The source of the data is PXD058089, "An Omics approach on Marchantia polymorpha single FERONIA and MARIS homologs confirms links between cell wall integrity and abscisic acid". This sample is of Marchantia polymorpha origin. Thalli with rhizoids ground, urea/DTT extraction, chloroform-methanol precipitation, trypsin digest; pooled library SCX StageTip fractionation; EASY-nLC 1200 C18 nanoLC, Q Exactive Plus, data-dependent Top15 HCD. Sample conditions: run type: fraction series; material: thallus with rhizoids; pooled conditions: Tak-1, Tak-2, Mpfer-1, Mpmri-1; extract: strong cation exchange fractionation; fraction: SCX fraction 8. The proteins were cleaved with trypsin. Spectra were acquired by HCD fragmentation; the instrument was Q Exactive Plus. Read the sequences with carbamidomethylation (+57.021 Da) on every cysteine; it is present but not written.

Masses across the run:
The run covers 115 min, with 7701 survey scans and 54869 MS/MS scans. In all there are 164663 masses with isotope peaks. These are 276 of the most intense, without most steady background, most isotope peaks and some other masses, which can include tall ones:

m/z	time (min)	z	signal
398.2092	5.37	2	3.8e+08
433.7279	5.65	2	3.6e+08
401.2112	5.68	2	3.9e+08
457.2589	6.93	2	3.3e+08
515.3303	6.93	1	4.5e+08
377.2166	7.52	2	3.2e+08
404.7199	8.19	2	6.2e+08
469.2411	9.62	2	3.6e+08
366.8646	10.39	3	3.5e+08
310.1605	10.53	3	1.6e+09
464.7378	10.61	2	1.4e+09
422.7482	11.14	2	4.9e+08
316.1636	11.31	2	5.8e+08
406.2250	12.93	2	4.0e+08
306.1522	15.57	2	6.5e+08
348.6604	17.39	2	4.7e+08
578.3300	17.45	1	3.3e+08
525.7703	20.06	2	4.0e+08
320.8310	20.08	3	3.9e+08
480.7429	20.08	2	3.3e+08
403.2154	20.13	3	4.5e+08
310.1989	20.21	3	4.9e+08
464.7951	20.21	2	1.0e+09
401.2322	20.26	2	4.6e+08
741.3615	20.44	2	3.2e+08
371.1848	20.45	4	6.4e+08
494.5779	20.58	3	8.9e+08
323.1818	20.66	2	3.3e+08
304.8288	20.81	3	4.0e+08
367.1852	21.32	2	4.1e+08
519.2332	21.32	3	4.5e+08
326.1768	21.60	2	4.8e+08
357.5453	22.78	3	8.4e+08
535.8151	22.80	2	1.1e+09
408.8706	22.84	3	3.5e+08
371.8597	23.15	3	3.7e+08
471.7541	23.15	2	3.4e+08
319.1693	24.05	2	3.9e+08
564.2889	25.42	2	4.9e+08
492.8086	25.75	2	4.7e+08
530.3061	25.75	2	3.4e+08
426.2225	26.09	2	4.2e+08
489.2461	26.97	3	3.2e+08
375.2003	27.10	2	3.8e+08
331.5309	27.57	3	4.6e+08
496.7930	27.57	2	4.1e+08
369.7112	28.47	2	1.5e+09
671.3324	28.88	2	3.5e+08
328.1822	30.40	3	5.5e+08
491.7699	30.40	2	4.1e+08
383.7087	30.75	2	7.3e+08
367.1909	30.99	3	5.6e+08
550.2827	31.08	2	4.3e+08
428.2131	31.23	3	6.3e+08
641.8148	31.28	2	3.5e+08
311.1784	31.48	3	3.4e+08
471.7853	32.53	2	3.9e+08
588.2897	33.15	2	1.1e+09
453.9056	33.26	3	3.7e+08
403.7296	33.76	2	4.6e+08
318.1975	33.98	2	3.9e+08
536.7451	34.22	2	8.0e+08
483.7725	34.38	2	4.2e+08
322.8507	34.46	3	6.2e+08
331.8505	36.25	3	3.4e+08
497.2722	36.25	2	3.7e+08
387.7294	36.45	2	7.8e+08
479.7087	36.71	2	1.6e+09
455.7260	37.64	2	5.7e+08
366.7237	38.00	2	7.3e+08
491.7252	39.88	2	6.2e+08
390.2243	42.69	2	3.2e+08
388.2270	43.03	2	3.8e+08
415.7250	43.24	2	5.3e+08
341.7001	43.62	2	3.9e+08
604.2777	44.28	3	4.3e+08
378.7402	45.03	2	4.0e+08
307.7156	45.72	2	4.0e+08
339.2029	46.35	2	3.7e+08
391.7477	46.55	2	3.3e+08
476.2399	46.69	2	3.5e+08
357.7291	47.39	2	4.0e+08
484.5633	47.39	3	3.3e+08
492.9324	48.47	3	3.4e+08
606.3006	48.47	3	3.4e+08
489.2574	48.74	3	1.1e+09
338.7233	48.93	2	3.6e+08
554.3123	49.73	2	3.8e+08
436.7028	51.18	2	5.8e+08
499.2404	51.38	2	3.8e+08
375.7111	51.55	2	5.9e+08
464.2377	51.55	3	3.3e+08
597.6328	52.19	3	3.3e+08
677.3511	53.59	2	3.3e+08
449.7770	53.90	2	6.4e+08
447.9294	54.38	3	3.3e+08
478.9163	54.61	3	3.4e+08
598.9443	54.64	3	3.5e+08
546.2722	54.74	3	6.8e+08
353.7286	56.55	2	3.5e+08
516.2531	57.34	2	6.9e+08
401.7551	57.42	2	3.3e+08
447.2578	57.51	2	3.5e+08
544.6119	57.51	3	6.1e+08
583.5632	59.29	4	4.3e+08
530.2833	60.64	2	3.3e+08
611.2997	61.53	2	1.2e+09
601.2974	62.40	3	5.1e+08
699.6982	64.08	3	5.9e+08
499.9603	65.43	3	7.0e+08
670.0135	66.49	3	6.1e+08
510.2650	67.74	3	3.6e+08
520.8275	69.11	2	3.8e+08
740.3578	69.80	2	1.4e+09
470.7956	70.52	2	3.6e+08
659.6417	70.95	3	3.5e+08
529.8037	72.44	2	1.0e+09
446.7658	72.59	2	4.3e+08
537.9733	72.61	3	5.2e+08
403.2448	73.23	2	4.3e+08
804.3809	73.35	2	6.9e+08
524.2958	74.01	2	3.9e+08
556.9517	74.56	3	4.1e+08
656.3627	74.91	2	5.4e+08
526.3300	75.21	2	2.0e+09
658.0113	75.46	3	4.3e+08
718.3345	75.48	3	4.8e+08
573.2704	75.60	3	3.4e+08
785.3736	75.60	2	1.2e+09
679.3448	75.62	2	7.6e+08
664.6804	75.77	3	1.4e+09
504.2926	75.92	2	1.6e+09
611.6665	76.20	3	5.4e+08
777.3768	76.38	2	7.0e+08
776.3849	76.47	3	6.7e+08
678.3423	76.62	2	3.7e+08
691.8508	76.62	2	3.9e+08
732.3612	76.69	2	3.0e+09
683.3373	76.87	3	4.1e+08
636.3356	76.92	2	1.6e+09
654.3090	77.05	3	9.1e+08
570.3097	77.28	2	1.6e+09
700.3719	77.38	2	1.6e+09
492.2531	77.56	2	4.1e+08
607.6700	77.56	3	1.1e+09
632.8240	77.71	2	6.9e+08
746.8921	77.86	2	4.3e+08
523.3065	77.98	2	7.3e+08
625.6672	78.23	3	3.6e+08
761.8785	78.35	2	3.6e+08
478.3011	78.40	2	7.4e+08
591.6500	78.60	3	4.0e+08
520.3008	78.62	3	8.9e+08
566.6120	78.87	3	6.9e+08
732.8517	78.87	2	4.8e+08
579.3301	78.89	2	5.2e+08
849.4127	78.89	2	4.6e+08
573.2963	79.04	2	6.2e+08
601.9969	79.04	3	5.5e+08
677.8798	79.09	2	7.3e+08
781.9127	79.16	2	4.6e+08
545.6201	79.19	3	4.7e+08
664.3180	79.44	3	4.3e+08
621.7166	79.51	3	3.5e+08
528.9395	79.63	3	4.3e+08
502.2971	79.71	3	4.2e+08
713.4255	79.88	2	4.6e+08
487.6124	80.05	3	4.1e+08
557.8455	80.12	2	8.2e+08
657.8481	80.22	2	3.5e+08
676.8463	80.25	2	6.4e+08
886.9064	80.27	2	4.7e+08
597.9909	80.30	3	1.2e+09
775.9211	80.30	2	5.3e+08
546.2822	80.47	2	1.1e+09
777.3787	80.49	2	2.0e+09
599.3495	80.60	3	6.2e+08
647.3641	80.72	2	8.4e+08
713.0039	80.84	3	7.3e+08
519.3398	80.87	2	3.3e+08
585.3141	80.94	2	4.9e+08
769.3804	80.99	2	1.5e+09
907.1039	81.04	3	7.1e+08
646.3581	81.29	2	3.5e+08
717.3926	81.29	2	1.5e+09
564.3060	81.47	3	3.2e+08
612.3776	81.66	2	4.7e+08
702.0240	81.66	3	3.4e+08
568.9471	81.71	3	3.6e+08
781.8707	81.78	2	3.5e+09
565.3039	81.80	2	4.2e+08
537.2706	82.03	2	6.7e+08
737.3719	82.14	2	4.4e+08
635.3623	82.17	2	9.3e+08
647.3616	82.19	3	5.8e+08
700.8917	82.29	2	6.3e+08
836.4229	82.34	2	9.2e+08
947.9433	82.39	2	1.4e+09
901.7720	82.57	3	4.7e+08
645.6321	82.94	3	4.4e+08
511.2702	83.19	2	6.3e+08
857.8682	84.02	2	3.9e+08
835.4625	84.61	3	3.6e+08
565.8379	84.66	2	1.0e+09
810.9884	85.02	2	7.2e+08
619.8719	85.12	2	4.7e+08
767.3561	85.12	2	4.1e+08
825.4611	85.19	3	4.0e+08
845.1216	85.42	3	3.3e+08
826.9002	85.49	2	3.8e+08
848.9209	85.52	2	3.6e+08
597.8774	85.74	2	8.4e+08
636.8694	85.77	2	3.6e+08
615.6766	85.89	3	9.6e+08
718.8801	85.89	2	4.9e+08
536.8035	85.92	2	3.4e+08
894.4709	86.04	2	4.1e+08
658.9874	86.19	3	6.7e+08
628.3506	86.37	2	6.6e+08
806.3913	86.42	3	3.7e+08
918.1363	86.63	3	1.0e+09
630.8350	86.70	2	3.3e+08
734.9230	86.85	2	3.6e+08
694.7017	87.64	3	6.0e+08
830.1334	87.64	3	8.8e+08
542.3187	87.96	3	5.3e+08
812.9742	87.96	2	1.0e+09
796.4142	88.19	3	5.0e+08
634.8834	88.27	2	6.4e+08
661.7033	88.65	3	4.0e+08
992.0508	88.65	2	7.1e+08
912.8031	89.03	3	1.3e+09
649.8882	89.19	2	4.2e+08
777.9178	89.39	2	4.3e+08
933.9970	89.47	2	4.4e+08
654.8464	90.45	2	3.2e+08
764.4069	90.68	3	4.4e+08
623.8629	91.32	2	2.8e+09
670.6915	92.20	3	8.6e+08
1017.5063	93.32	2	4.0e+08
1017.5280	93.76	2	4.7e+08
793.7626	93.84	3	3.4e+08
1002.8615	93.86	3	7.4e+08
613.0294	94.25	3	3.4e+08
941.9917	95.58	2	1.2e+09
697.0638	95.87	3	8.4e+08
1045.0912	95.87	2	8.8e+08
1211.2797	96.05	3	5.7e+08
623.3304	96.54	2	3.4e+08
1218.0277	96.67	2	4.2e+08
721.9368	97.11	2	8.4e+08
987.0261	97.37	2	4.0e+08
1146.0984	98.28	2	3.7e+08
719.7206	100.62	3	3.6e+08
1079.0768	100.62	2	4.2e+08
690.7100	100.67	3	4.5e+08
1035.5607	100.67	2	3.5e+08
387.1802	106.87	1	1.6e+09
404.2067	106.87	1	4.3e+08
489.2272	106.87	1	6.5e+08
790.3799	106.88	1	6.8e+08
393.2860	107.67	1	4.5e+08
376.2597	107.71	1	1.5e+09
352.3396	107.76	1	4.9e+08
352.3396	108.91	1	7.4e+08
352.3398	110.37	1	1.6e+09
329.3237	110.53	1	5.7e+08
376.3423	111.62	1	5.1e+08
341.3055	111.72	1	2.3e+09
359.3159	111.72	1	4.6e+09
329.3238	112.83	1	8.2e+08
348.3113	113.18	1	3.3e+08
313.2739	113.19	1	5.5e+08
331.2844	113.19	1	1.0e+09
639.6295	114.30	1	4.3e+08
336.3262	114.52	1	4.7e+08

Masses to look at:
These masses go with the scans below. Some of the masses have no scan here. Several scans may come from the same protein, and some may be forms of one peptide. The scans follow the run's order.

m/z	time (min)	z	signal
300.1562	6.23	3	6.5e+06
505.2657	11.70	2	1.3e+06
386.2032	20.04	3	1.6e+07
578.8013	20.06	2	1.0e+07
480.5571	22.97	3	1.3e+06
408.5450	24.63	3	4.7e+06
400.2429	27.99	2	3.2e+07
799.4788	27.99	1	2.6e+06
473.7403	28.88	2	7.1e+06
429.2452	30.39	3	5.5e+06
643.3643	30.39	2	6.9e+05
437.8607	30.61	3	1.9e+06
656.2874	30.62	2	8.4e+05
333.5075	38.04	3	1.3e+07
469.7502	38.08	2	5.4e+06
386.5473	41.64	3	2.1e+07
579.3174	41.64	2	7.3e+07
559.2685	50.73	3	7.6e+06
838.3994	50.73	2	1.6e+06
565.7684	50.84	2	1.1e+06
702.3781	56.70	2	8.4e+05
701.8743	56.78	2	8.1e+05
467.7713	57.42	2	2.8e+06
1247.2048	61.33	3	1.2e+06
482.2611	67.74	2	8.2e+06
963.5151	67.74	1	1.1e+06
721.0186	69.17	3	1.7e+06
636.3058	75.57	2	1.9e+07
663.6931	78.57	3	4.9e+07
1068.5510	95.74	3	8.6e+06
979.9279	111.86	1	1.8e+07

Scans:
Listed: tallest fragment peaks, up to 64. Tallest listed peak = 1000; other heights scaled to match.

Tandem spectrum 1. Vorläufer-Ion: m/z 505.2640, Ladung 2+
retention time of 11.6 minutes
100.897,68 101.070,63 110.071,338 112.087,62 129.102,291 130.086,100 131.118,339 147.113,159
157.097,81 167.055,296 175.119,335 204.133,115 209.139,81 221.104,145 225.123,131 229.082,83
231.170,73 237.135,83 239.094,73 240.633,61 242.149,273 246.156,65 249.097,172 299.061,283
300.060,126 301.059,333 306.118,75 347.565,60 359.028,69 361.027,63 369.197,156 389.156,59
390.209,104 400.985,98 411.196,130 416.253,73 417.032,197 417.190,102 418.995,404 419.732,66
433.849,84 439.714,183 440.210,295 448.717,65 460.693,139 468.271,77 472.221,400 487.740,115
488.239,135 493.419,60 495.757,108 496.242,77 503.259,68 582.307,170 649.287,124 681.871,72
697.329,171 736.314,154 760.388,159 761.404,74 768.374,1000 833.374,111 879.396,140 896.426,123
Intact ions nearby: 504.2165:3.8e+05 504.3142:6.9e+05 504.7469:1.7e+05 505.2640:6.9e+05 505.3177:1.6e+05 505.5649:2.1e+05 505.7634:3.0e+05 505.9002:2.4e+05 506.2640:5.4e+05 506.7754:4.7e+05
Ion assignments: {"y1 +R": 175.12, "y3 +GH": 369.20, "y4 +V": 468.27, "y5 +N": 582.31, "y6 +D": 697.33, "y7 +A": 768.37, "y8 +Q": 896.43, "y8^2+": 448.72, "b2 +IQ": 242.15, "y8-17": 879.40, "y8-18^2+": 439.71, "y8-17^2+": 440.21, "b2-17": 225.12, "Imm-Q": 101.07, "Imm-H": 110.07, "Imm-R-17": 112.09}
Interpretation: IQADNVGHR, probability 99%
From: SURP and G-patch domain-containing protein 1-like protein (AXG93_4776s1390, A0A176VSC8)

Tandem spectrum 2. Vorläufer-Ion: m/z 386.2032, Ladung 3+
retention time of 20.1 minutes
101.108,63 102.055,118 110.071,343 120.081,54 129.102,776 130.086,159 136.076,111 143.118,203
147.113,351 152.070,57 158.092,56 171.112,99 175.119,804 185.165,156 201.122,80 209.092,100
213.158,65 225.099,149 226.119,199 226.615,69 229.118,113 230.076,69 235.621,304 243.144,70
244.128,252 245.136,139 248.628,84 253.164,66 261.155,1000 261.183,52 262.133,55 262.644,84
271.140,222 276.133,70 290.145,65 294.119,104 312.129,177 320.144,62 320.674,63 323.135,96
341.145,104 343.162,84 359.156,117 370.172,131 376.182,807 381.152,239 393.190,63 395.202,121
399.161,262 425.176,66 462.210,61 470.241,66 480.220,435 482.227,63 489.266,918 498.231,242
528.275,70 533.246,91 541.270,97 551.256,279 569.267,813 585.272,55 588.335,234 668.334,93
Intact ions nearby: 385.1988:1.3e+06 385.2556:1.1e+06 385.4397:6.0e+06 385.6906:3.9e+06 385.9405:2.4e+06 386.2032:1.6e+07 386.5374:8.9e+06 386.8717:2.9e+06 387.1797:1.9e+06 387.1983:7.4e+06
Ion assignments: {"y1 +K": 147.11, "y2 +N": 261.16, "y3 +D": 376.18, "y4 +I": 489.27, "y4^2+": 245.14, "y5 +V": 588.34, "b3 +SSH": 312.13, "b4 +S": 399.16, "b5 +V": 498.23, "b6 +A": 569.27, "b7 +V": 668.33, "y1-18": 129.10, "y1-17": 130.09, "y2-18": 243.14, "y2-17": 244.13, "y3-17": 359.16, "b3-18": 294.12, "b4-18": 381.15, "b5-18": 480.22, "b6-18": 551.26, "b6-18^2+": 276.13, "a6": 541.27, "internal-VA-28": 143.12, "internal-VA": 171.11, "internal-VI-28": 185.17, "internal-ID-28": 201.12, "internal-VI": 213.16, "internal-SH": 225.10, "internal-ID": 229.12, "internal-DN": 230.08, "internal-IDN": 343.16, "internal-HSVA": 395.20, "Imm-K": 101.11, "Imm-H": 110.07}
Interpretation: SSHSVAVIDNK, probability 99%
From: Nitrile-specifier protein 5 (AXG93_3096s1060, A0A176W8R0)

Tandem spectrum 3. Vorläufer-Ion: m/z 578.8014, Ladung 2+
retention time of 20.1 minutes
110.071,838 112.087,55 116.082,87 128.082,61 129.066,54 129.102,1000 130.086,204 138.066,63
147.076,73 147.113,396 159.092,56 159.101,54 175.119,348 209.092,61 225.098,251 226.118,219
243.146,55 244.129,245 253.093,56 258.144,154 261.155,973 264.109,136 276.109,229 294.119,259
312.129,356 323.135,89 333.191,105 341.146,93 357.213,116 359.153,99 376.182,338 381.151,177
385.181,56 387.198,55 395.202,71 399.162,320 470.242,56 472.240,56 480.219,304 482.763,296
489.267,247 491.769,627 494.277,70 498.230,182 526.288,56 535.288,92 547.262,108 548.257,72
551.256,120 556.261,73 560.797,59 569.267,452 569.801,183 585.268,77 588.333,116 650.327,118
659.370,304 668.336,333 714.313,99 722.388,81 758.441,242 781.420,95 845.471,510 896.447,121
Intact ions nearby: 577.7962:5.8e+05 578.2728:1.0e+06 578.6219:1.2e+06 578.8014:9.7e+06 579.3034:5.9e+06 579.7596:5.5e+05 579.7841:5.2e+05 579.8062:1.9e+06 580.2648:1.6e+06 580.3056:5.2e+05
The same neutral mass as scan 2, in a different charge state and at about the same time. Recurring here: scan 2's b5, b6, b7, y1, y2, y3, y4 and y5.
Ion assignments: {"y1 +K": 147.11, "y2 +N": 261.16, "y3 +D": 376.18, "y4 +I": 489.27, "y5 +V": 588.33, "y6 +A": 659.37, "y7 +V": 758.44, "y8 +S": 845.47, "y9^2+ +H": 491.77, "y10^2+ +S": 535.29, "b3 +SSH": 312.13, "b4 +S": 399.16, "b5 +V": 498.23, "b6 +A": 569.27, "b7 +V": 668.34, "b8 +I": 781.42, "b9 +D": 896.45, "y1-18": 129.10, "y1-17": 130.09, "y2-18": 243.15, "y2-17": 244.13, "y3-17": 359.15, "y4-17": 472.24, "y9-18^2+": 482.76, "b3-18": 294.12, "b4-18": 381.15, "b5-18": 480.22, "b6-18": 551.26, "b7-18": 650.33, "a2": 147.08, "parent-18^2+": 569.80, "internal-SH": 225.10, "internal-SVA": 258.14, "internal-SVAV": 357.21, "internal-HSVA": 395.20, "Imm-H": 110.07}
Interpretation: SSHSVAVIDNK, probability 99%
From: Nitrile-specifier protein 5 (AXG93_3096s1060, A0A176W8R0)

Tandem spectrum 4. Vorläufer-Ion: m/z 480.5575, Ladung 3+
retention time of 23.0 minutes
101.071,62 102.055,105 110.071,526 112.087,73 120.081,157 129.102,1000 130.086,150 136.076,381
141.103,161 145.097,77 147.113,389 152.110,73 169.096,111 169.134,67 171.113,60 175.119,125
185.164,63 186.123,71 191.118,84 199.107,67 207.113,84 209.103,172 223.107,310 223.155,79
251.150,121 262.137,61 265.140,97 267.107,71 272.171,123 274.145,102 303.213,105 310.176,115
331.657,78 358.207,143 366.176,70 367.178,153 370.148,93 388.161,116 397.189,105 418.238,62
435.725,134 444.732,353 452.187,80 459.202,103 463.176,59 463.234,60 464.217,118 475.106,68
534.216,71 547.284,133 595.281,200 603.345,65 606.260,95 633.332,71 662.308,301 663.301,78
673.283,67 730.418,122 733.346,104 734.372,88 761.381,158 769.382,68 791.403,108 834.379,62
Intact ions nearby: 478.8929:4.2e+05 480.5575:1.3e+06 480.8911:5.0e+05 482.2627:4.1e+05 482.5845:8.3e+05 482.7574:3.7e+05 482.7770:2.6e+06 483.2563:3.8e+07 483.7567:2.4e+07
Ion assignments: {"y1 +K": 147.11, "y2 +R": 303.21, "y2^2+": 152.11, "y3 +D": 418.24, "y4 +E": 547.28, "y4^2+": 274.15, "y5 +D": 662.31, "y5^2+": 331.66, "y6 +A": 733.35, "y6^2+": 367.18, "y7 +T": 834.38, "y10^2+ +HAF": 595.28, "y10^3+": 397.19, "b3 +SYH": 388.16, "b4 +A": 459.20, "b5 +F": 606.26, "y1-18": 129.10, "y1-17": 130.09, "y4-18^2+": 265.14, "b3-18": 370.15, "a2": 223.11, "internal-HA": 209.10, "Imm-E": 102.06, "Imm-H": 110.07, "Imm-R-17": 112.09, "Imm-F": 120.08, "Imm-Y": 136.08}
Interpretation: SYHAFTADEDRK, probability 99%
From: Nitrile-specifier protein 5 (AXG93_3096s1060, A0A176W8R0)

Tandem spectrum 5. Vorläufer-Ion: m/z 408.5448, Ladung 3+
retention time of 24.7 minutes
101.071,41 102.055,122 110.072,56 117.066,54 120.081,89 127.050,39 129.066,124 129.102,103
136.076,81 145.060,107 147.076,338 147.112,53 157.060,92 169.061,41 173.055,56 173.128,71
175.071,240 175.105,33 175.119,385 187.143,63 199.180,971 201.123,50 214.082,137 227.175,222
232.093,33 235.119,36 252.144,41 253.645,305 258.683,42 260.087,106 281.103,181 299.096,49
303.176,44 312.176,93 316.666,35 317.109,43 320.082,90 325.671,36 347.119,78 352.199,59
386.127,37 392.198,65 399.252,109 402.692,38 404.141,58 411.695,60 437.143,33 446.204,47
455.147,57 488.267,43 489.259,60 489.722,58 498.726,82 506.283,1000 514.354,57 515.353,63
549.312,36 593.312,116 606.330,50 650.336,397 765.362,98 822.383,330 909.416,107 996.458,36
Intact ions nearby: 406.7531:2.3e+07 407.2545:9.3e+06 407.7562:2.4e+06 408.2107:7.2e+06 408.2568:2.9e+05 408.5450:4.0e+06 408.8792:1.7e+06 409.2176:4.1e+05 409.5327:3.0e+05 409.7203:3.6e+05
Ion assignments: {"y1 +R": 175.12, "y2 +H": 312.18, "y4 +PP": 506.28, "y4^2+": 253.65, "y5 +S": 593.31, "y6 +G": 650.34, "y6^2+": 325.67, "y7 +D": 765.36, "y8 +G": 822.38, "y8^2+": 411.70, "y9 +S": 909.42, "y10^2+ +S": 498.73, "b2 +LL": 227.18, "y4-17": 489.26, "y6-18^2+": 316.67, "y8-18^2+": 402.69, "y9-18^2+": 446.20, "y10-18^2+": 489.72, "a2": 199.18, "internal-SG-28": 117.07, "internal-SG-18": 127.05, "internal-SG": 145.06, "internal-SS-28": 147.08, "internal-SS-18": 157.06, "internal-GD": 173.06, "internal-LS-28": 173.13, "internal-SS": 175.07, "internal-LS": 201.12, "internal-SSG-18": 214.08, "internal-SSG": 232.09, "internal-PH": 235.12, "internal-SGD": 260.09, "internal-SGDG": 317.11, "internal-SSGD": 347.12, "Imm-H": 110.07}
Interpretation: LLSSGDGSPPHR as its M+1 isotope, probability 99%
From: Nitrile-specifier protein 5 (AXG93_3096s1060, A0A176W8R0)

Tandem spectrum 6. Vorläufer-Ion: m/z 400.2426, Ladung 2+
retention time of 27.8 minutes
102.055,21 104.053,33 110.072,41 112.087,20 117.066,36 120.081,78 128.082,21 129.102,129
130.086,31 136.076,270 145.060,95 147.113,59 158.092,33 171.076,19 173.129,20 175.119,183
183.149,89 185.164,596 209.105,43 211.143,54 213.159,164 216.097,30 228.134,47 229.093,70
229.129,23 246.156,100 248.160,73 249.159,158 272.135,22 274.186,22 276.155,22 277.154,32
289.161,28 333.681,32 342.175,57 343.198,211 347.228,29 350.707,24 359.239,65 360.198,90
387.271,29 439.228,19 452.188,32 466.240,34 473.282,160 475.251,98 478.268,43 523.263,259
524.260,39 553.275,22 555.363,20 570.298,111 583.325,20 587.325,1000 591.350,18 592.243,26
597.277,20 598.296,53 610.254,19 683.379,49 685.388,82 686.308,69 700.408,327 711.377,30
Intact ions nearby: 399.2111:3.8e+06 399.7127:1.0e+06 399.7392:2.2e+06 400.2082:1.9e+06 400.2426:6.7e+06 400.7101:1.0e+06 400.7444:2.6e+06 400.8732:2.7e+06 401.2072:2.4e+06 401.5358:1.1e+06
Ion assignments: {"y1 +R": 175.12, "y2 +A": 246.16, "y3 +I": 359.24, "y4 +N": 473.28, "y5 +N": 587.33, "y6 +L": 700.41, "y6^2+": 350.71, "b2 +VL": 213.16, "y1-17": 158.09, "y2-17": 229.13, "y5-17": 570.30, "y6-17": 683.38, "a2": 185.16, "internal-LN": 228.13, "internal-NN": 229.09, "internal-LNN": 342.18, "Imm-R-17": 112.09}
Interpretation: VLNNIAR, probability 99%
From: Prohibitin (AXG93_673s1370, A0A176WIB1)
Probably mixed in: AHGGEASIMVTK [z=3] - y1 147.11, b2 209.11, y2 248.16, y3 347.23, b5 452.19, y4 478.27, y5 591.35, b7 610.25

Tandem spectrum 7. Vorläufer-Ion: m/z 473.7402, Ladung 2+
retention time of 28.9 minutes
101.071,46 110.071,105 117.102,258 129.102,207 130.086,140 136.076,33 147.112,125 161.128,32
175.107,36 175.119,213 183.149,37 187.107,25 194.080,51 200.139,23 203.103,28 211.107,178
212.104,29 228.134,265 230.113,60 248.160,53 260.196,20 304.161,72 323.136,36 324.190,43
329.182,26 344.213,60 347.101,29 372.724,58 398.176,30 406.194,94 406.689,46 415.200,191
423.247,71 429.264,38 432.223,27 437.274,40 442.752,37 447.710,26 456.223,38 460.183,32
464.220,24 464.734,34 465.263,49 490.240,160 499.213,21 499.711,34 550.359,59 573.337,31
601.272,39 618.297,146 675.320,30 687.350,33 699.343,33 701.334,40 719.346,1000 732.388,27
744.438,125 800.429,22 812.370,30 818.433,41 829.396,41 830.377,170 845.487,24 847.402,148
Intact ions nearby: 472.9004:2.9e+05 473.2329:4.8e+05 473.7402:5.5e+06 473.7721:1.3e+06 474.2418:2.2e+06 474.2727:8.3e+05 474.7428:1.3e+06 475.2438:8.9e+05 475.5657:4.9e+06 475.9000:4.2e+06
Ion assignments: {"y1 +R": 175.12, "y2 +E": 304.16, "y3 +W": 490.24, "y4 +Q": 618.30, "y5 +T": 719.35, "y6 +Q": 847.40, "b2 +VQ": 228.13, "b3 +T": 329.18, "y4-17": 601.27, "y5-18": 701.33, "y6-18": 829.40, "y6-17": 830.38, "y6-18^2+": 415.20, "b2-17": 211.11, "a2": 200.14, "parent-18^2+": 464.73, "internal-QT-18": 212.10, "internal-QT": 230.11, "Imm-Q": 101.07}
Interpretation: VQTQWER, probability 99%
From: CBS domain-containing protein (AXG93_2834s1250, A0A176WH12)

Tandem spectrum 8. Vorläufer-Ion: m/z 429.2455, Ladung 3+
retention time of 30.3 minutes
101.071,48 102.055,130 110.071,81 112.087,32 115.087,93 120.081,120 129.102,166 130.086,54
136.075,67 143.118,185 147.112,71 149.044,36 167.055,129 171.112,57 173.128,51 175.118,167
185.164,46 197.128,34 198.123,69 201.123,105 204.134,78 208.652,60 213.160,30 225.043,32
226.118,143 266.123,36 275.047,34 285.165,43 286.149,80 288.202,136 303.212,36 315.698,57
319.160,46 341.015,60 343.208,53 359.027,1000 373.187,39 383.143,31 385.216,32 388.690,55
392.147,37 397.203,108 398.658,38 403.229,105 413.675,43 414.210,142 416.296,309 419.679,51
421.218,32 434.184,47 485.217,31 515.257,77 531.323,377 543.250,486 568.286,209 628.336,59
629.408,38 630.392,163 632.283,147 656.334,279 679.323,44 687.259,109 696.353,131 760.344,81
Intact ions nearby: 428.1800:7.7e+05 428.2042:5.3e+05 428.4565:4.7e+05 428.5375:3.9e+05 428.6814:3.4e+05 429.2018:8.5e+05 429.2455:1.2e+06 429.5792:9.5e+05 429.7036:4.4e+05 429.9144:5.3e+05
Ion assignments: {"y1 +K": 147.11, "y2 +R": 303.21, "y3 +I": 416.30, "y3^2+": 208.65, "y4 +D": 531.32, "y5 +V": 630.39, "y5^2+": 315.70, "b2 +RQ": 285.17, "b3 +E": 414.21, "b4 +E": 543.25, "b5 +L": 656.33, "y1-18": 129.10, "y1-17": 130.09, "a4": 515.26, "a5": 628.34, "internal-DIR": 385.22, "Imm-Q": 101.07, "Imm-E": 102.06, "Imm-R-17": 112.09}
Interpretation: RQEELVDIRK, probability 99%
From: Large ribosomal subunit protein uL29c (AXG93_4485s1200, A0A176WH53)

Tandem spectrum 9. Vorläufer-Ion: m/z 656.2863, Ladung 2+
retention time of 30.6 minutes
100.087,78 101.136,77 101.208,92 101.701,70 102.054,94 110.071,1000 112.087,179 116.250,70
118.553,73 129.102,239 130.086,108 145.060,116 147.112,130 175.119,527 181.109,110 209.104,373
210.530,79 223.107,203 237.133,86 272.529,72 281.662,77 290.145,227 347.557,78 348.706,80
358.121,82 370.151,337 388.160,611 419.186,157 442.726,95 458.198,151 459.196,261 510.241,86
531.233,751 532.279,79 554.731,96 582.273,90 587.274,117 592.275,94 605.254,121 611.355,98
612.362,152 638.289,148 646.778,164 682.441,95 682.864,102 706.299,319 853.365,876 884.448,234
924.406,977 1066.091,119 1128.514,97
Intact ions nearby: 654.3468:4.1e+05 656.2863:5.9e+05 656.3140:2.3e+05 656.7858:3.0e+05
Relative to scan 4, the neutral mass is about 128.09 Da lighter. Recurring here: scan 4's b3 and b4. Moved by the same mass: scan 4's y2 to 175.12 (y1 here), y3 to 290.15 (y2 here), y4 to 419.19 (y3 here), y6 to 605.25 (y5 here), y7 to 706.30 (y6 here).
Ion assignments: {"y1 +R": 175.12, "y2 +D": 290.15, "y3 +E": 419.19, "y5 +AD": 605.25, "y6 +T": 706.30, "y7 +F": 853.37, "y8 +A": 924.41, "y9^2+ +H": 531.23, "b3 +SYH": 388.16, "b4 +A": 459.20, "b3-18": 370.15, "a2": 223.11, "internal-HA-28": 181.11, "internal-HA": 209.10, "Imm-E": 102.05, "Imm-H": 110.07, "Imm-R-17": 112.09}
Interpretation: SYHAFTADEDR, probability 99%
From: Nitrile-specifier protein 5 (AXG93_3096s1060, A0A176W8R0)

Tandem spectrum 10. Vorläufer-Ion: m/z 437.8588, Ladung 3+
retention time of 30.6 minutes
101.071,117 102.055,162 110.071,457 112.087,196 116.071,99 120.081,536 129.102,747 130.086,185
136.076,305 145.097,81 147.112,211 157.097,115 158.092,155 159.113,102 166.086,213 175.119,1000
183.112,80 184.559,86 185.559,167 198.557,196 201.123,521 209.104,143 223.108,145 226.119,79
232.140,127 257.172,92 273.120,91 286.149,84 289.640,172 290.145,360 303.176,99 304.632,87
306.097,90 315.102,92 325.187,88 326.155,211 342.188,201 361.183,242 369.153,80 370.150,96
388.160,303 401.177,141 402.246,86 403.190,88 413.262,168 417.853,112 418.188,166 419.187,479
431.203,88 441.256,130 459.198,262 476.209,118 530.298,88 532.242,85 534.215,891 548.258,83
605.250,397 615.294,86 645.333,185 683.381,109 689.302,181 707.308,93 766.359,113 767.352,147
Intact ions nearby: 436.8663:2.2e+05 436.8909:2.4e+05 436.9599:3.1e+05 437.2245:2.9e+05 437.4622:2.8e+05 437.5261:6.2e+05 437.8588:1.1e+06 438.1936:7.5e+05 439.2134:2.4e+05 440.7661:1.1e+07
The same neutral mass as scan 9, at another charge and at about the same time. The peaks in common include that scan's b3, b4, y1, y2, y3 and y5.
Ion assignments: {"y1 +R": 175.12, "y2 +D": 290.15, "y3 +E": 419.19, "y4 +D": 534.22, "y5 +A": 605.25, "b3 +SYH": 388.16, "b4 +A": 459.20, "b6 +FT": 707.31, "y1-17": 158.09, "y2-17": 273.12, "y3-18": 401.18, "b3-18": 370.15, "b6-18": 689.30, "a2": 223.11, "a4": 431.20, "internal-HA": 209.10, "Imm-E": 102.06, "Imm-H": 110.07, "Imm-R-17": 112.09, "Imm-F": 120.08, "Imm-Y": 136.08}
Interpretation: SYHAFTADEDR, probability 99%
From: Nitrile-specifier protein 5 (AXG93_3096s1060, A0A176W8R0)

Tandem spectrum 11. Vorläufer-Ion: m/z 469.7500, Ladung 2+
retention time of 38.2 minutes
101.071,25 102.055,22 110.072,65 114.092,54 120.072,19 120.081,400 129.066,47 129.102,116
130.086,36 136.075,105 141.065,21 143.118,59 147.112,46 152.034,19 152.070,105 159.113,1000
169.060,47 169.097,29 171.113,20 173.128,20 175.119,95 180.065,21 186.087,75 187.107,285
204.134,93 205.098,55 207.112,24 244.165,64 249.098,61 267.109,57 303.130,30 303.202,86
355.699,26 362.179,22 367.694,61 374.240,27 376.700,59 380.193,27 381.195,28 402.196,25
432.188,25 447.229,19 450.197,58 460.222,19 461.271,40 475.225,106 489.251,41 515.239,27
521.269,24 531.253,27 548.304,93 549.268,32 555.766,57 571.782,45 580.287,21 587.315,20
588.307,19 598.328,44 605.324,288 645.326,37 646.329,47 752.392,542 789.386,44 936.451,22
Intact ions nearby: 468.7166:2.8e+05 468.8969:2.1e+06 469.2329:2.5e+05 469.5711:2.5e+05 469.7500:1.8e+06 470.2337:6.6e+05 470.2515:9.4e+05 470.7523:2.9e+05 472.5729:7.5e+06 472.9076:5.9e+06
Ion assignments: {"y1 +K": 147.11, "y2 +G": 204.13, "y3 +V": 303.20, "y4 +A": 374.24, "y5 +S": 461.27, "y6 +S": 548.30, "y7 +G": 605.32, "y8 +F": 752.39, "y8^2+": 376.70, "b2 +SV": 187.11, "y1-18": 129.10, "y1-17": 130.09, "y7-18": 587.32, "y8-18^2+": 367.69, "b2-18": 169.10, "b5-18": 460.22, "a2": 159.11, "internal-AV-28": 143.12, "internal-AV": 171.11, "internal-FG": 205.10, "internal-GSSA": 303.13, "Imm-F": 120.08}
Interpretation: SVFGSSAVGK, probability 99%
From: Nitrile-specifier protein 5 (AXG93_3096s1060, A0A176W8R0)

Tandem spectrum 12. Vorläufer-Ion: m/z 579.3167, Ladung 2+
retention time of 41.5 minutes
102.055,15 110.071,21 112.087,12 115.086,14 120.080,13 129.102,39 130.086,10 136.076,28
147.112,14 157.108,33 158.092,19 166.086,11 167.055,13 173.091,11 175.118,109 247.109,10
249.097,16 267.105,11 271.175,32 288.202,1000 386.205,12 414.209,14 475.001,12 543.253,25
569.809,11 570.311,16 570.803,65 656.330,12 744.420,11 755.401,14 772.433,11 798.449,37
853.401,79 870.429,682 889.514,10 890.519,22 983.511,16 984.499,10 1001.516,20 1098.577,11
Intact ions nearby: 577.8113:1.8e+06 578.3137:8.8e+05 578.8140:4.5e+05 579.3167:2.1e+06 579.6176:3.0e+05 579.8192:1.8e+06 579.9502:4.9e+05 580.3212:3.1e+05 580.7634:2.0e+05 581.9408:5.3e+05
Against scan 8, the neutral mass is about 128.10 Da lighter. Shared peaks include that scan's b3, b4 and b5. Shifted by that mass: scan 8's y2 to 175.12 (y1 here), y3 to 288.20 (y2 here).
Ion assignments: {"y1 +R": 175.12, "y2 +I": 288.20, "y6": 744.42, "y8 +QE": 1001.52, "b3 +RQE": 414.21, "b4 +E": 543.25, "b5 +L": 656.33, "b6 +V": 755.40, "b7 +D": 870.43, "b8 +I": 983.51, "y1-18": 157.11, "y1-17": 158.09, "y2-17": 271.18, "y3-17": 386.21, "y8-17": 984.50, "b7-17": 853.40, "parent-18^2+": 570.31, "parent-17^2+": 570.80, "Imm-E": 102.06, "Imm-R-17": 112.09}
Interpretation: RQEELVDIR, probability 99%
From: Large ribosomal subunit protein uL29c (AXG93_4485s1200, A0A176WH53)

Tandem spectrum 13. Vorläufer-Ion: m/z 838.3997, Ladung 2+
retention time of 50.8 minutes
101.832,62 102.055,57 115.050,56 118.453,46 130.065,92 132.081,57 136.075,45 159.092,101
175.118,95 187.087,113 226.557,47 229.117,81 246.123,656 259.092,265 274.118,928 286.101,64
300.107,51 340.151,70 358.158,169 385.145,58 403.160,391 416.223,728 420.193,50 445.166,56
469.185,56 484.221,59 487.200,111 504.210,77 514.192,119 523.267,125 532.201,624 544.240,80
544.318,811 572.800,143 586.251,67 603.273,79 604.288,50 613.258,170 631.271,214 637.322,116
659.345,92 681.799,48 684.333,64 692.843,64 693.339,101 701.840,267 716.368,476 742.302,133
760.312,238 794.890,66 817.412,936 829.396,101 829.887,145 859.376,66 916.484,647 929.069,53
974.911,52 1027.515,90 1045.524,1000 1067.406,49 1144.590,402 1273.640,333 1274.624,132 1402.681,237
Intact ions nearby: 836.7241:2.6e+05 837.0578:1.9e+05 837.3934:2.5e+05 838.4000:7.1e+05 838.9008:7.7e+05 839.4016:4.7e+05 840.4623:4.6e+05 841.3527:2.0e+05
Ion assignments: {"y1 +R": 175.12, "y4 +PSG": 416.22, "y5 +K": 544.32, "y6 +D": 659.35, "y7 +G": 716.37, "y8 +T": 817.41, "y9 +V": 916.48, "y10 +E": 1045.52, "y10^2+": 523.27, "y11 +V": 1144.59, "y11^2+": 572.80, "y12 +E": 1273.64, "y12^2+": 637.32, "y13 +E": 1402.68, "y13^2+": 701.84, "y14^2+ +W": 794.89, "b2 +SW": 274.12, "b3 +E": 403.16, "b4 +E": 532.20, "b5 +V": 631.27, "b6 +E": 760.31, "b7 +V": 859.38, "y10-18": 1027.52, "y13-18^2+": 692.84, "b3-18": 385.15, "b4-18": 514.19, "b5-18": 613.26, "b6-18": 742.30, "a2": 246.12, "a4": 504.21, "a5": 603.27, "parent-18^2+": 829.40, "parent-17^2+": 829.89, "internal-EV": 229.12, "internal-EE": 259.09, "internal-EEV-18": 340.15, "internal-EEV": 358.16, "internal-EEVE": 487.20, "internal-WEEV": 544.24, "Imm-E": 102.06, "Imm-W": 159.09, "y13-18^2+ 13C": 693.34}
Interpretation: SWEEVEVTGDKPSGR, probability 99%
From: Nitrile-specifier protein 5 (AXG93_3096s1060, A0A176W8R0)

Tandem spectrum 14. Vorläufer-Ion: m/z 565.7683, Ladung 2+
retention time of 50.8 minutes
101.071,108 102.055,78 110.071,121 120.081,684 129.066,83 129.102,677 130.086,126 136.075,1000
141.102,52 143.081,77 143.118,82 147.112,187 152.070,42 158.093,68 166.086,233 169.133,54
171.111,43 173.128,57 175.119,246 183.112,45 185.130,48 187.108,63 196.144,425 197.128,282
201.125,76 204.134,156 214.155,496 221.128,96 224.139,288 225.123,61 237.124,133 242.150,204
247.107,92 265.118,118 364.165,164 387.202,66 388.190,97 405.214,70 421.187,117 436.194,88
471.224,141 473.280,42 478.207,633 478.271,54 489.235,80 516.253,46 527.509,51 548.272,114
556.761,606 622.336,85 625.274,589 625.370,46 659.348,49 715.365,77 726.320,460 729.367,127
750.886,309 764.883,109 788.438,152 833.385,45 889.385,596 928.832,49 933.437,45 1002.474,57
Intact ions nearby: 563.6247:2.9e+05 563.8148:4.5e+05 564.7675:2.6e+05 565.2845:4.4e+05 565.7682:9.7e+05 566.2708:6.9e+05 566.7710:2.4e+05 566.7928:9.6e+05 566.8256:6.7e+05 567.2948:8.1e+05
Ion assignments: {"y1 +K": 147.11, "y2 +G": 204.13, "y3 +C": 364.17, "y4 +G": 421.19, "y5 +G": 478.21, "y6 +F": 625.27, "y7 +T": 726.32, "y8 +Y": 889.39, "y9 +L": 1002.47, "b2 +QL": 242.15, "b3 +Y": 405.21, "y1-18": 129.10, "y1-17": 130.09, "y2-17": 187.11, "y8-18^2+": 436.19, "b2-18": 224.14, "b2-17": 225.12, "b3-18": 387.20, "b3-17": 388.19, "b4-17": 489.24, "a1": 101.07, "a2": 214.16, "parent-18^2+": 556.76, "internal-YT-28": 237.12, "internal-YT-18": 247.11, "internal-YT": 265.12, "Imm-F": 120.08, "Imm-Y": 136.08}
Interpretation: QLYTFGGCGK, probability 99%
From: Nitrile-specifier protein 5 (AXG93_3096s1060, A0A176W8R0)

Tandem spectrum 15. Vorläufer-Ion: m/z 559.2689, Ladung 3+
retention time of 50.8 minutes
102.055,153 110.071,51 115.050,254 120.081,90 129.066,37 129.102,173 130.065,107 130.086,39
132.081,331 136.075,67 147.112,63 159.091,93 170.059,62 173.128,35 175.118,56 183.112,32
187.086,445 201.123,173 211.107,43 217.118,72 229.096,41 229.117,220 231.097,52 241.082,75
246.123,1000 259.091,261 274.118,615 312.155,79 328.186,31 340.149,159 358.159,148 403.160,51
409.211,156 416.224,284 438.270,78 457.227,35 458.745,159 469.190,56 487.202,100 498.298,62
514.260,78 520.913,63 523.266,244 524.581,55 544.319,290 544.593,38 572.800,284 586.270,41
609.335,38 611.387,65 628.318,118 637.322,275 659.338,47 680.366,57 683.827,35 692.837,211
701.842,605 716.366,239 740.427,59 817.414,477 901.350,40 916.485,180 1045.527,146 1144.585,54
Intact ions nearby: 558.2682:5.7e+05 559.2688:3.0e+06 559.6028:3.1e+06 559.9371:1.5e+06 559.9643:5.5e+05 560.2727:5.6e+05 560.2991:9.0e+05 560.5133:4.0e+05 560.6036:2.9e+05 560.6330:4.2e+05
The same neutral mass as scan 13, at another charge and at about the same time. Recurring here: scan 13's y8, y9, y10, y10^2+, y11, y11^2+, y12^2+ and y13^2+.
Ion assignments: {"y1 +R": 175.12, "y4 +PSG": 416.22, "y5 +K": 544.32, "y7 +GD": 716.37, "y8 +T": 817.41, "y8^2+": 409.21, "y9 +V": 916.49, "y9^2+": 458.75, "y10 +E": 1045.53, "y10^2+": 523.27, "y11 +V": 1144.59, "y11^2+": 572.80, "y12^2+ +E": 637.32, "y13^2+ +E": 701.84, "b2 +SW": 274.12, "b3 +E": 403.16, "y10-18^2+": 514.26, "y12-18^2+": 628.32, "y13-18^2+": 692.84, "a2": 246.12, "internal-VT-28": 173.13, "internal-VT-18": 183.11, "internal-VT": 201.12, "internal-EV-18": 211.11, "internal-EV": 229.12, "internal-EE-28": 231.10, "internal-EE-18": 241.08, "internal-EE": 259.09, "internal-VEV": 328.19, "internal-EEV-18": 340.15, "internal-EEV": 358.16, "internal-EVEV": 457.23, "internal-EEVE": 487.20, "Imm-E": 102.06, "Imm-W": 159.09}
Interpretation: SWEEVEVTGDKPSGR, probability 99%
From: Nitrile-specifier protein 5 (AXG93_3096s1060, A0A176W8R0)
Probably mixed in: RIEVLEEEAGNPPPK [z=3] - y1 147.11, y4 438.27, y6 609.34, b5 611.39, y7 680.37, b6 740.43

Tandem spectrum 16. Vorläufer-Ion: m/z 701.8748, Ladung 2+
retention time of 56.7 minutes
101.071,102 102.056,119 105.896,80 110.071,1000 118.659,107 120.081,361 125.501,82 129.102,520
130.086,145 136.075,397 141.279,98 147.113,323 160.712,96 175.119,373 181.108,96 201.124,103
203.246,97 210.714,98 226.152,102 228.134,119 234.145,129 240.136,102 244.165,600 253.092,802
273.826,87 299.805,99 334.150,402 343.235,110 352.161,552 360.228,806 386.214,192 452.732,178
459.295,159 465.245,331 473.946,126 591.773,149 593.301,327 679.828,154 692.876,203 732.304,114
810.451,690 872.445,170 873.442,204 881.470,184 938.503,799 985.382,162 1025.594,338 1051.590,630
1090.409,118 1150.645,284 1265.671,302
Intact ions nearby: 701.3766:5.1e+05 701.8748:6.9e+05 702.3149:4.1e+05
Ion assignments: {"y1 +R": 175.12, "y3 +NP": 386.21, "y7": 810.45, "y8 +A": 881.47, "y9 +G": 938.50, "y10 +L": 1051.59, "y11 +V": 1150.65, "y12 +D": 1265.67, "b2 +HD": 253.09, "b3 +V": 352.16, "b4 +L": 465.25, "b6 +GA": 593.30, "b3-18": 334.15, "parent-18^2+": 692.88, "Imm-H": 110.07}
Interpretation: HDVLGAPVIDNPR, probability 99%
From: CBS domain-containing protein (AXG93_2782s1040, A0A176WQX6)

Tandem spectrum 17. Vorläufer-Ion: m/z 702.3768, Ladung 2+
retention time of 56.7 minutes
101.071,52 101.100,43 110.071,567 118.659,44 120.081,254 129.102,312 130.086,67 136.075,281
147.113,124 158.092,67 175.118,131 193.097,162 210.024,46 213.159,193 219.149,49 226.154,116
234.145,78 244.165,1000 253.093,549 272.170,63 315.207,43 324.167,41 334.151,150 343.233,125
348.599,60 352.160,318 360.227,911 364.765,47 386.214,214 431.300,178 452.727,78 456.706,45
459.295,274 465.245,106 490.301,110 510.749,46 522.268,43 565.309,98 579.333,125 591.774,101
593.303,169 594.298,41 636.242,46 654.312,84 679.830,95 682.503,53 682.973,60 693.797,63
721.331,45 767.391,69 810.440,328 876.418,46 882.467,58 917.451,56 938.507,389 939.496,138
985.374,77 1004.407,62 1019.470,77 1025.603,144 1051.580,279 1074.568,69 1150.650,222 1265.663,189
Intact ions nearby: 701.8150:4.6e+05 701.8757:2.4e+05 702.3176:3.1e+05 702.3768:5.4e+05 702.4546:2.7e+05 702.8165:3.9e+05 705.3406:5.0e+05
Ion assignments: {"y1 +R": 175.12, "y2 +P": 272.17, "y3 +N": 386.21, "y7": 810.44, "y9 +GA": 938.51, "y10 +L": 1051.58, "y11 +V": 1150.65, "b2 +HD": 253.09, "b3 +V": 352.16, "b4 +L": 465.25, "b5 +G": 522.27, "b6 +A": 593.30, "y1-17": 158.09, "b3-18": 334.15, "a3": 324.17, "a6": 565.31, "Imm-H": 110.07}
Interpretation: HDVLGAPVIDNPR as its M+1 isotope, probability 99%
From: CBS domain-containing protein (AXG93_2782s1040, A0A176WQX6)

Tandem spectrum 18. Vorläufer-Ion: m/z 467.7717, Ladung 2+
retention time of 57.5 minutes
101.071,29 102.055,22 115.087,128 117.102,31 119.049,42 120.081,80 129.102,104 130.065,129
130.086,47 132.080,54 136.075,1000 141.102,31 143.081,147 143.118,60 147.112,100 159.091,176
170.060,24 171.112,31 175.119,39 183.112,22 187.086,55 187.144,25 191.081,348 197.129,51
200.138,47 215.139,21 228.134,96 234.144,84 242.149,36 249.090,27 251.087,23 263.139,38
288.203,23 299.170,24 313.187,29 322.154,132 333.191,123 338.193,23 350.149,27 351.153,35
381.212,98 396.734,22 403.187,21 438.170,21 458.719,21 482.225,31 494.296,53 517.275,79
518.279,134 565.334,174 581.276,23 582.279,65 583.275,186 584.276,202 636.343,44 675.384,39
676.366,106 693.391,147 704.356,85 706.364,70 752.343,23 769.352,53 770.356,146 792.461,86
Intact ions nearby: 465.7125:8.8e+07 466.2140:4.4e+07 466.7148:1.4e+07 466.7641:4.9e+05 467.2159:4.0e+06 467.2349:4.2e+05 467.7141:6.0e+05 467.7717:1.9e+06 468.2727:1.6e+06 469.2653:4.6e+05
Ion assignments: {"y1 +K": 147.11, "y2 +S": 234.14, "y3 +F": 381.21, "y4 +L": 494.30, "y5 +A": 565.33, "y6 +Q": 693.39, "y7 +V": 792.46, "y7^2+": 396.73, "b2 +AA": 143.08, "b3 +V": 242.15, "y1-18": 129.10, "y1-17": 130.09, "y6-18": 675.38, "y6-17": 676.37, "y6-18^2+": 338.19, "a2": 115.09, "internal-AVQ": 299.17, "internal-QAL": 313.19, "Imm-Q": 101.07, "Imm-F": 120.08}
Interpretation: AAVQALFSK, probability 99%
From: Armadillo-like repeats domain-containing protein (AXG93_2090s1120, A0A176WBC9)

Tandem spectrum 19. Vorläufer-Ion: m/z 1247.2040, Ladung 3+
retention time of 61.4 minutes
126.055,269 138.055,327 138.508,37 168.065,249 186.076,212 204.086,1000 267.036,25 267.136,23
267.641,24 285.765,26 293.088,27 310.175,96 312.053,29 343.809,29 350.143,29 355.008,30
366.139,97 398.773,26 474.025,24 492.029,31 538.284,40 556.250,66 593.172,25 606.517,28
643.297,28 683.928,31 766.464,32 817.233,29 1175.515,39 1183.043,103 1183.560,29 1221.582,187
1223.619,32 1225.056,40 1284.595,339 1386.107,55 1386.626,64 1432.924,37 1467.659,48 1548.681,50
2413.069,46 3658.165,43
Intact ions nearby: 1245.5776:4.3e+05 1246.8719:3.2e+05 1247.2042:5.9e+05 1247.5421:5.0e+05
Ion assignments: none made
Interpretation: no confident match

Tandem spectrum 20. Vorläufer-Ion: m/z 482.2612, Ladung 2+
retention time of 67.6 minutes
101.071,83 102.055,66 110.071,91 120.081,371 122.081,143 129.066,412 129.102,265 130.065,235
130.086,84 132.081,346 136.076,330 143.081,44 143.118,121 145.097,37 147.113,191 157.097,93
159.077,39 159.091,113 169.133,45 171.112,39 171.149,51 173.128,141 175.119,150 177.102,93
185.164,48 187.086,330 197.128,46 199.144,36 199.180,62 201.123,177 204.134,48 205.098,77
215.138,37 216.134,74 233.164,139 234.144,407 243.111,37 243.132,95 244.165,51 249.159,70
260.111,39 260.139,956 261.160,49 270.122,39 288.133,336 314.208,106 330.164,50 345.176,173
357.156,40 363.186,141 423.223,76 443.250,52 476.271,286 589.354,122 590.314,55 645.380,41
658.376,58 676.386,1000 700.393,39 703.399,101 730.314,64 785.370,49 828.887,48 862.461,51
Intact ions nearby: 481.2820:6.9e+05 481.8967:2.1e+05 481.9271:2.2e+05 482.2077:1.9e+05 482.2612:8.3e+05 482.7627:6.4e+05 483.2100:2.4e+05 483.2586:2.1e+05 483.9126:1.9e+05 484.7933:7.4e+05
Ion assignments: {"y1 +K": 147.11, "y2 +S": 234.14, "y3 +E": 363.19, "y4 +L": 476.27, "y5 +I": 589.35, "y6 +S": 676.39, "y7 +W": 862.46, "b2 +TW": 288.13, "y1-18": 129.10, "y1-17": 130.09, "y2-18": 216.13, "y3-18": 345.18, "y6-18": 658.38, "y7-17^2+": 423.22, "b2-18": 270.12, "b3-18": 357.16, "a2": 260.14, "internal-SI-28": 173.13, "internal-SI": 201.12, "internal-LE-28": 215.14, "internal-LE": 243.13, "internal-SIL": 314.21, "internal-LES": 330.16, "internal-SILE": 443.25, "Imm-E": 102.06, "Imm-W": 159.09}
Interpretation: TWSILESK, probability 99%
From: Nitrile-specifier protein 5 (AXG93_3096s1060, A0A176W8R0)

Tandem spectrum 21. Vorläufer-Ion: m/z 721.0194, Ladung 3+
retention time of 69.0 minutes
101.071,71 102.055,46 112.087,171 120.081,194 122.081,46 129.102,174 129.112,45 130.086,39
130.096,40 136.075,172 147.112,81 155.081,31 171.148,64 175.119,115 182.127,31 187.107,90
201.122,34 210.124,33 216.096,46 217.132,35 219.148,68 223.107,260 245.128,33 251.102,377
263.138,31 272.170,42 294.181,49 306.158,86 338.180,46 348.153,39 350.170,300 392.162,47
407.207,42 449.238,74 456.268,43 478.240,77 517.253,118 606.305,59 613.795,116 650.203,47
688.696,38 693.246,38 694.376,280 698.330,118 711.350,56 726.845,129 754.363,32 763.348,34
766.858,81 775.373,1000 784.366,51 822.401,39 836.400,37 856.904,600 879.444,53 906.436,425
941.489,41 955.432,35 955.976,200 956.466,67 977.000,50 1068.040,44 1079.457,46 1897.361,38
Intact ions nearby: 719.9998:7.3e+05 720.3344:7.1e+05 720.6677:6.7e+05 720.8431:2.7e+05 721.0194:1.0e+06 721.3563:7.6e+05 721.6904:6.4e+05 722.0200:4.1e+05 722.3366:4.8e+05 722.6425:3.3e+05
Ion assignments: {"y1 +R": 175.12, "y2 +M": 306.16, "y11^2+": 613.80, "y13^2+ +PE": 726.85, "y14^2+ +P": 775.37, "y15^2+ +Y": 856.90, "y16^2+ +V": 906.44, "y17^2+ +V": 955.98, "b2 +SY": 251.10, "b3 +V": 350.17, "b4 +V": 449.24, "y14-17^2+": 766.86, "a2": 223.11, "internal-GP": 155.08, "internal-YV": 263.14, "Imm-E": 102.06, "Imm-R-17": 112.09, "Imm-R": 129.11, "Imm-Y": 136.08}
Interpretation: SYVVYPPEGPRPPTGEEMR, probability 90%
From: Uncharacterized protein (AXG93_3661s1510, A0A176VMF4)

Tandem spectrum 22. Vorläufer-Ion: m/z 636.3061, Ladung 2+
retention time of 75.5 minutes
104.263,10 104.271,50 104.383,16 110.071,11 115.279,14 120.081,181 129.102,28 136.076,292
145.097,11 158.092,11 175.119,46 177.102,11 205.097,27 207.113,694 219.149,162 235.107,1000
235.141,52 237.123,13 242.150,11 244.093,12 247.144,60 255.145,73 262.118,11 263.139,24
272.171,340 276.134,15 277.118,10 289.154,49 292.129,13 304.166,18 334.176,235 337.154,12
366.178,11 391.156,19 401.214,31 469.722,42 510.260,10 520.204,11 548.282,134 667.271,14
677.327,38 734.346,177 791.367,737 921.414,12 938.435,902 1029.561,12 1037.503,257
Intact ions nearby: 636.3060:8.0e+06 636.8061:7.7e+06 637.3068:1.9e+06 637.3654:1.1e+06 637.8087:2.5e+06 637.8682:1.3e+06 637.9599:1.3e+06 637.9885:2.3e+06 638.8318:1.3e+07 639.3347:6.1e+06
Ion assignments: {"y1 +R": 175.12, "y2 +P": 272.17, "y3 +E": 401.21, "y4 +F": 548.28, "y5 +E": 677.33, "y6 +G": 734.35, "y7 +G": 791.37, "y8 +F": 938.44, "y8^2+": 469.72, "y9 +V": 1037.50, "b2 +AY": 235.11, "b3 +V": 334.18, "y1-17": 158.09, "y2-17": 255.15, "y8-17": 921.41, "a2": 207.11, "internal-FG-28": 177.10, "internal-FG": 205.10, "internal-VF-28": 219.15, "internal-GGE": 244.09, "internal-VF": 247.14, "internal-FGG": 262.12, "internal-YV": 263.14, "internal-EF": 277.12, "internal-VFG": 304.17, "Imm-F": 120.08, "Imm-Y": 136.08}
Interpretation: AYVFGGEFEPR, probability 99%
From: Nitrile-specifier protein 5 (AXG93_3096s1060, A0A176W8R0)

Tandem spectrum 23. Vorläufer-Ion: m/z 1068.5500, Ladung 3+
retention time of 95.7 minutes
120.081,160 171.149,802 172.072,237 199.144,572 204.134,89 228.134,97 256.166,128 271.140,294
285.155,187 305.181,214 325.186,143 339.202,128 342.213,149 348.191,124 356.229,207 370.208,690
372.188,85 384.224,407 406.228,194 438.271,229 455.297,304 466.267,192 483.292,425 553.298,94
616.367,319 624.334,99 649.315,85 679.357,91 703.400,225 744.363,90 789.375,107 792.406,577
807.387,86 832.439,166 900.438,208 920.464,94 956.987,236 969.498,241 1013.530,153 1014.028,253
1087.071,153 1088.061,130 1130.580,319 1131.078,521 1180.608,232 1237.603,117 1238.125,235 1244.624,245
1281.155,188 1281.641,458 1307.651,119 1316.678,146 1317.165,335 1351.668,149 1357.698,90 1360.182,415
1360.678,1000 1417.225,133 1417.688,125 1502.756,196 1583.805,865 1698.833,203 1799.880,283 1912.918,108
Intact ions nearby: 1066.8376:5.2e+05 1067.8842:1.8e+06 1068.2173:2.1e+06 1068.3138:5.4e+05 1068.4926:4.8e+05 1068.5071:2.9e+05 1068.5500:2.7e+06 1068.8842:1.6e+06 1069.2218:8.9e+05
Ion assignments: {"y2 +GK": 204.13, "y3 +T": 305.18, "y4 +T": 406.23, "y6 +PL": 616.37, "y7 +S": 703.40, "y8 +E": 832.44, "y9 +H": 969.50, "y11 +FQ": 1244.62, "y12 +I": 1357.70, "y12^2+": 679.36, "y14 +PE": 1583.81, "y14^2+": 792.41, "y15 +D": 1698.83, "y16 +T": 1799.88, "y16^2+": 900.44, "y17^2+ +L": 956.99, "y18^2+ +L": 1013.53, "y19^2+ +F": 1087.07, "y20^2+ +S": 1130.58, "y23^2+ +SDV": 1281.16, "y25^2+ +SA": 1360.18, "b2 +VV": 199.14, "b3 +G": 256.17, "b4 +N": 370.21, "b5 +I": 483.29, "y24-18^2+": 1307.65, "y25-17^2+": 1351.67, "b5-17": 466.27, "b6-17": 553.30, "b7-17": 624.33, "a2": 171.15, "a4": 342.21, "a5": 455.30, "internal-GN": 172.07, "internal-NI": 228.13, "internal-VGN": 271.14, "internal-GNI": 285.16, "internal-SFL": 348.19, "internal-GNIS": 372.19, "internal-VGNI": 384.22, "Imm-F": 120.08, "y18^2+ 13C": 1014.03, "y20^2+ 13C": 1131.08, "y25^2+ 13C": 1360.68}
Interpretation: VVGNISASDVSFLLTDPEIFQHESPLTTGK as its M+2 isotope, probability 99%
From: CBS domain-containing protein (AXG93_2834s1250, A0A176WH12)

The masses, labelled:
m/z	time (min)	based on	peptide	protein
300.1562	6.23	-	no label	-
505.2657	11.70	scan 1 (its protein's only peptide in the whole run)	IQADNVGHR	SURP and G-patch domain-containing protein 1-like protein (A0A176VSC8) (rests on one peptide)
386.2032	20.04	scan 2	SSHSVAVIDNK	Nitrile-specifier protein 5 (A0A176W8R0)
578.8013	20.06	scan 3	SSHSVAVIDNK	Nitrile-specifier protein 5 (A0A176W8R0)
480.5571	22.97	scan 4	SYHAFTADEDRK	Nitrile-specifier protein 5 (A0A176W8R0)
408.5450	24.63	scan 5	LLSSGDGSPPHR as its M+1 isotope	Nitrile-specifier protein 5 (A0A176W8R0)
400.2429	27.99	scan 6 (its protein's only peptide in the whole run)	VLNNIAR	Prohibitin (A0A176WIB1) (rests on one peptide)
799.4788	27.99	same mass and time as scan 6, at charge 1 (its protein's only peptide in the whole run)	VLNNIAR	Prohibitin (A0A176WIB1) (rests on one peptide)
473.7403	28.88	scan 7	VQTQWER	CBS domain-containing protein (A0A176WH12)
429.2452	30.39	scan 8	RQEELVDIRK	Large ribosomal subunit protein uL29c (A0A176WH53)
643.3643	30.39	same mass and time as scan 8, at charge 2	RQEELVDIRK	Large ribosomal subunit protein uL29c (A0A176WH53)
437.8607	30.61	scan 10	SYHAFTADEDR	Nitrile-specifier protein 5 (A0A176W8R0)
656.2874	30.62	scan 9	SYHAFTADEDR	Nitrile-specifier protein 5 (A0A176W8R0)
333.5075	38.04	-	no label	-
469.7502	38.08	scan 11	SVFGSSAVGK	Nitrile-specifier protein 5 (A0A176W8R0)
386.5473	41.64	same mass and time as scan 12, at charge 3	RQEELVDIR	Large ribosomal subunit protein uL29c (A0A176WH53)
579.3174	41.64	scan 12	RQEELVDIR	Large ribosomal subunit protein uL29c (A0A176WH53)
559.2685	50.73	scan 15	SWEEVEVTGDKPSGR	Nitrile-specifier protein 5 (A0A176W8R0)
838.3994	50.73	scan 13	SWEEVEVTGDKPSGR	Nitrile-specifier protein 5 (A0A176W8R0)
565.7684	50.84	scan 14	QLYTFGGCGK	Nitrile-specifier protein 5 (A0A176W8R0)
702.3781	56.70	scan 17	HDVLGAPVIDNPR as its M+1 isotope	CBS domain-containing protein (A0A176WQX6)
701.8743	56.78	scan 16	HDVLGAPVIDNPR	CBS domain-containing protein (A0A176WQX6)
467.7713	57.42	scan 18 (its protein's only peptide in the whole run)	AAVQALFSK	Armadillo-like repeats domain-containing protein (A0A176WBC9) (rests on one peptide)
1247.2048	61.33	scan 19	no label	-
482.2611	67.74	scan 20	TWSILESK	Nitrile-specifier protein 5 (A0A176W8R0)
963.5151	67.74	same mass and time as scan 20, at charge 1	TWSILESK	Nitrile-specifier protein 5 (A0A176W8R0)
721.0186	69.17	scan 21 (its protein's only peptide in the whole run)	SYVVYPPEGPRPPTGEEMR	Uncharacterized protein (A0A176VMF4) (rests on one peptide)
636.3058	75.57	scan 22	AYVFGGEFEPR	Nitrile-specifier protein 5 (A0A176W8R0)
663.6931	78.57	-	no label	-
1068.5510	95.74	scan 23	VVGNISASDVSFLLTDPEIFQHESPLTTGK as its M+2 isotope	CBS domain-containing protein (A0A176WH12)
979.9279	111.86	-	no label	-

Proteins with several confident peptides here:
- Scans 2, 3, 4, 5, 9, 10, 11, 13, 14, 15, 20 and 22: 9 peptides of Nitrile-specifier protein 5 (AXG93_3096s1060, A0A176W8R0). These scans cover residues 71-92, 108-115, 162-195 and 262-286 of its 374 residues.
- Scans 7 and 23: 2 peptides of CBS domain-containing protein (AXG93_2834s1250, A0A176WH12). These scans cover residues 15-21 and 272-301 of its 399 residues.
- Scans 8 and 12: 2 peptides of Large ribosomal subunit protein uL29c (AXG93_4485s1200, A0A176WH53). These scans cover residues 59-68 of its 157 residues.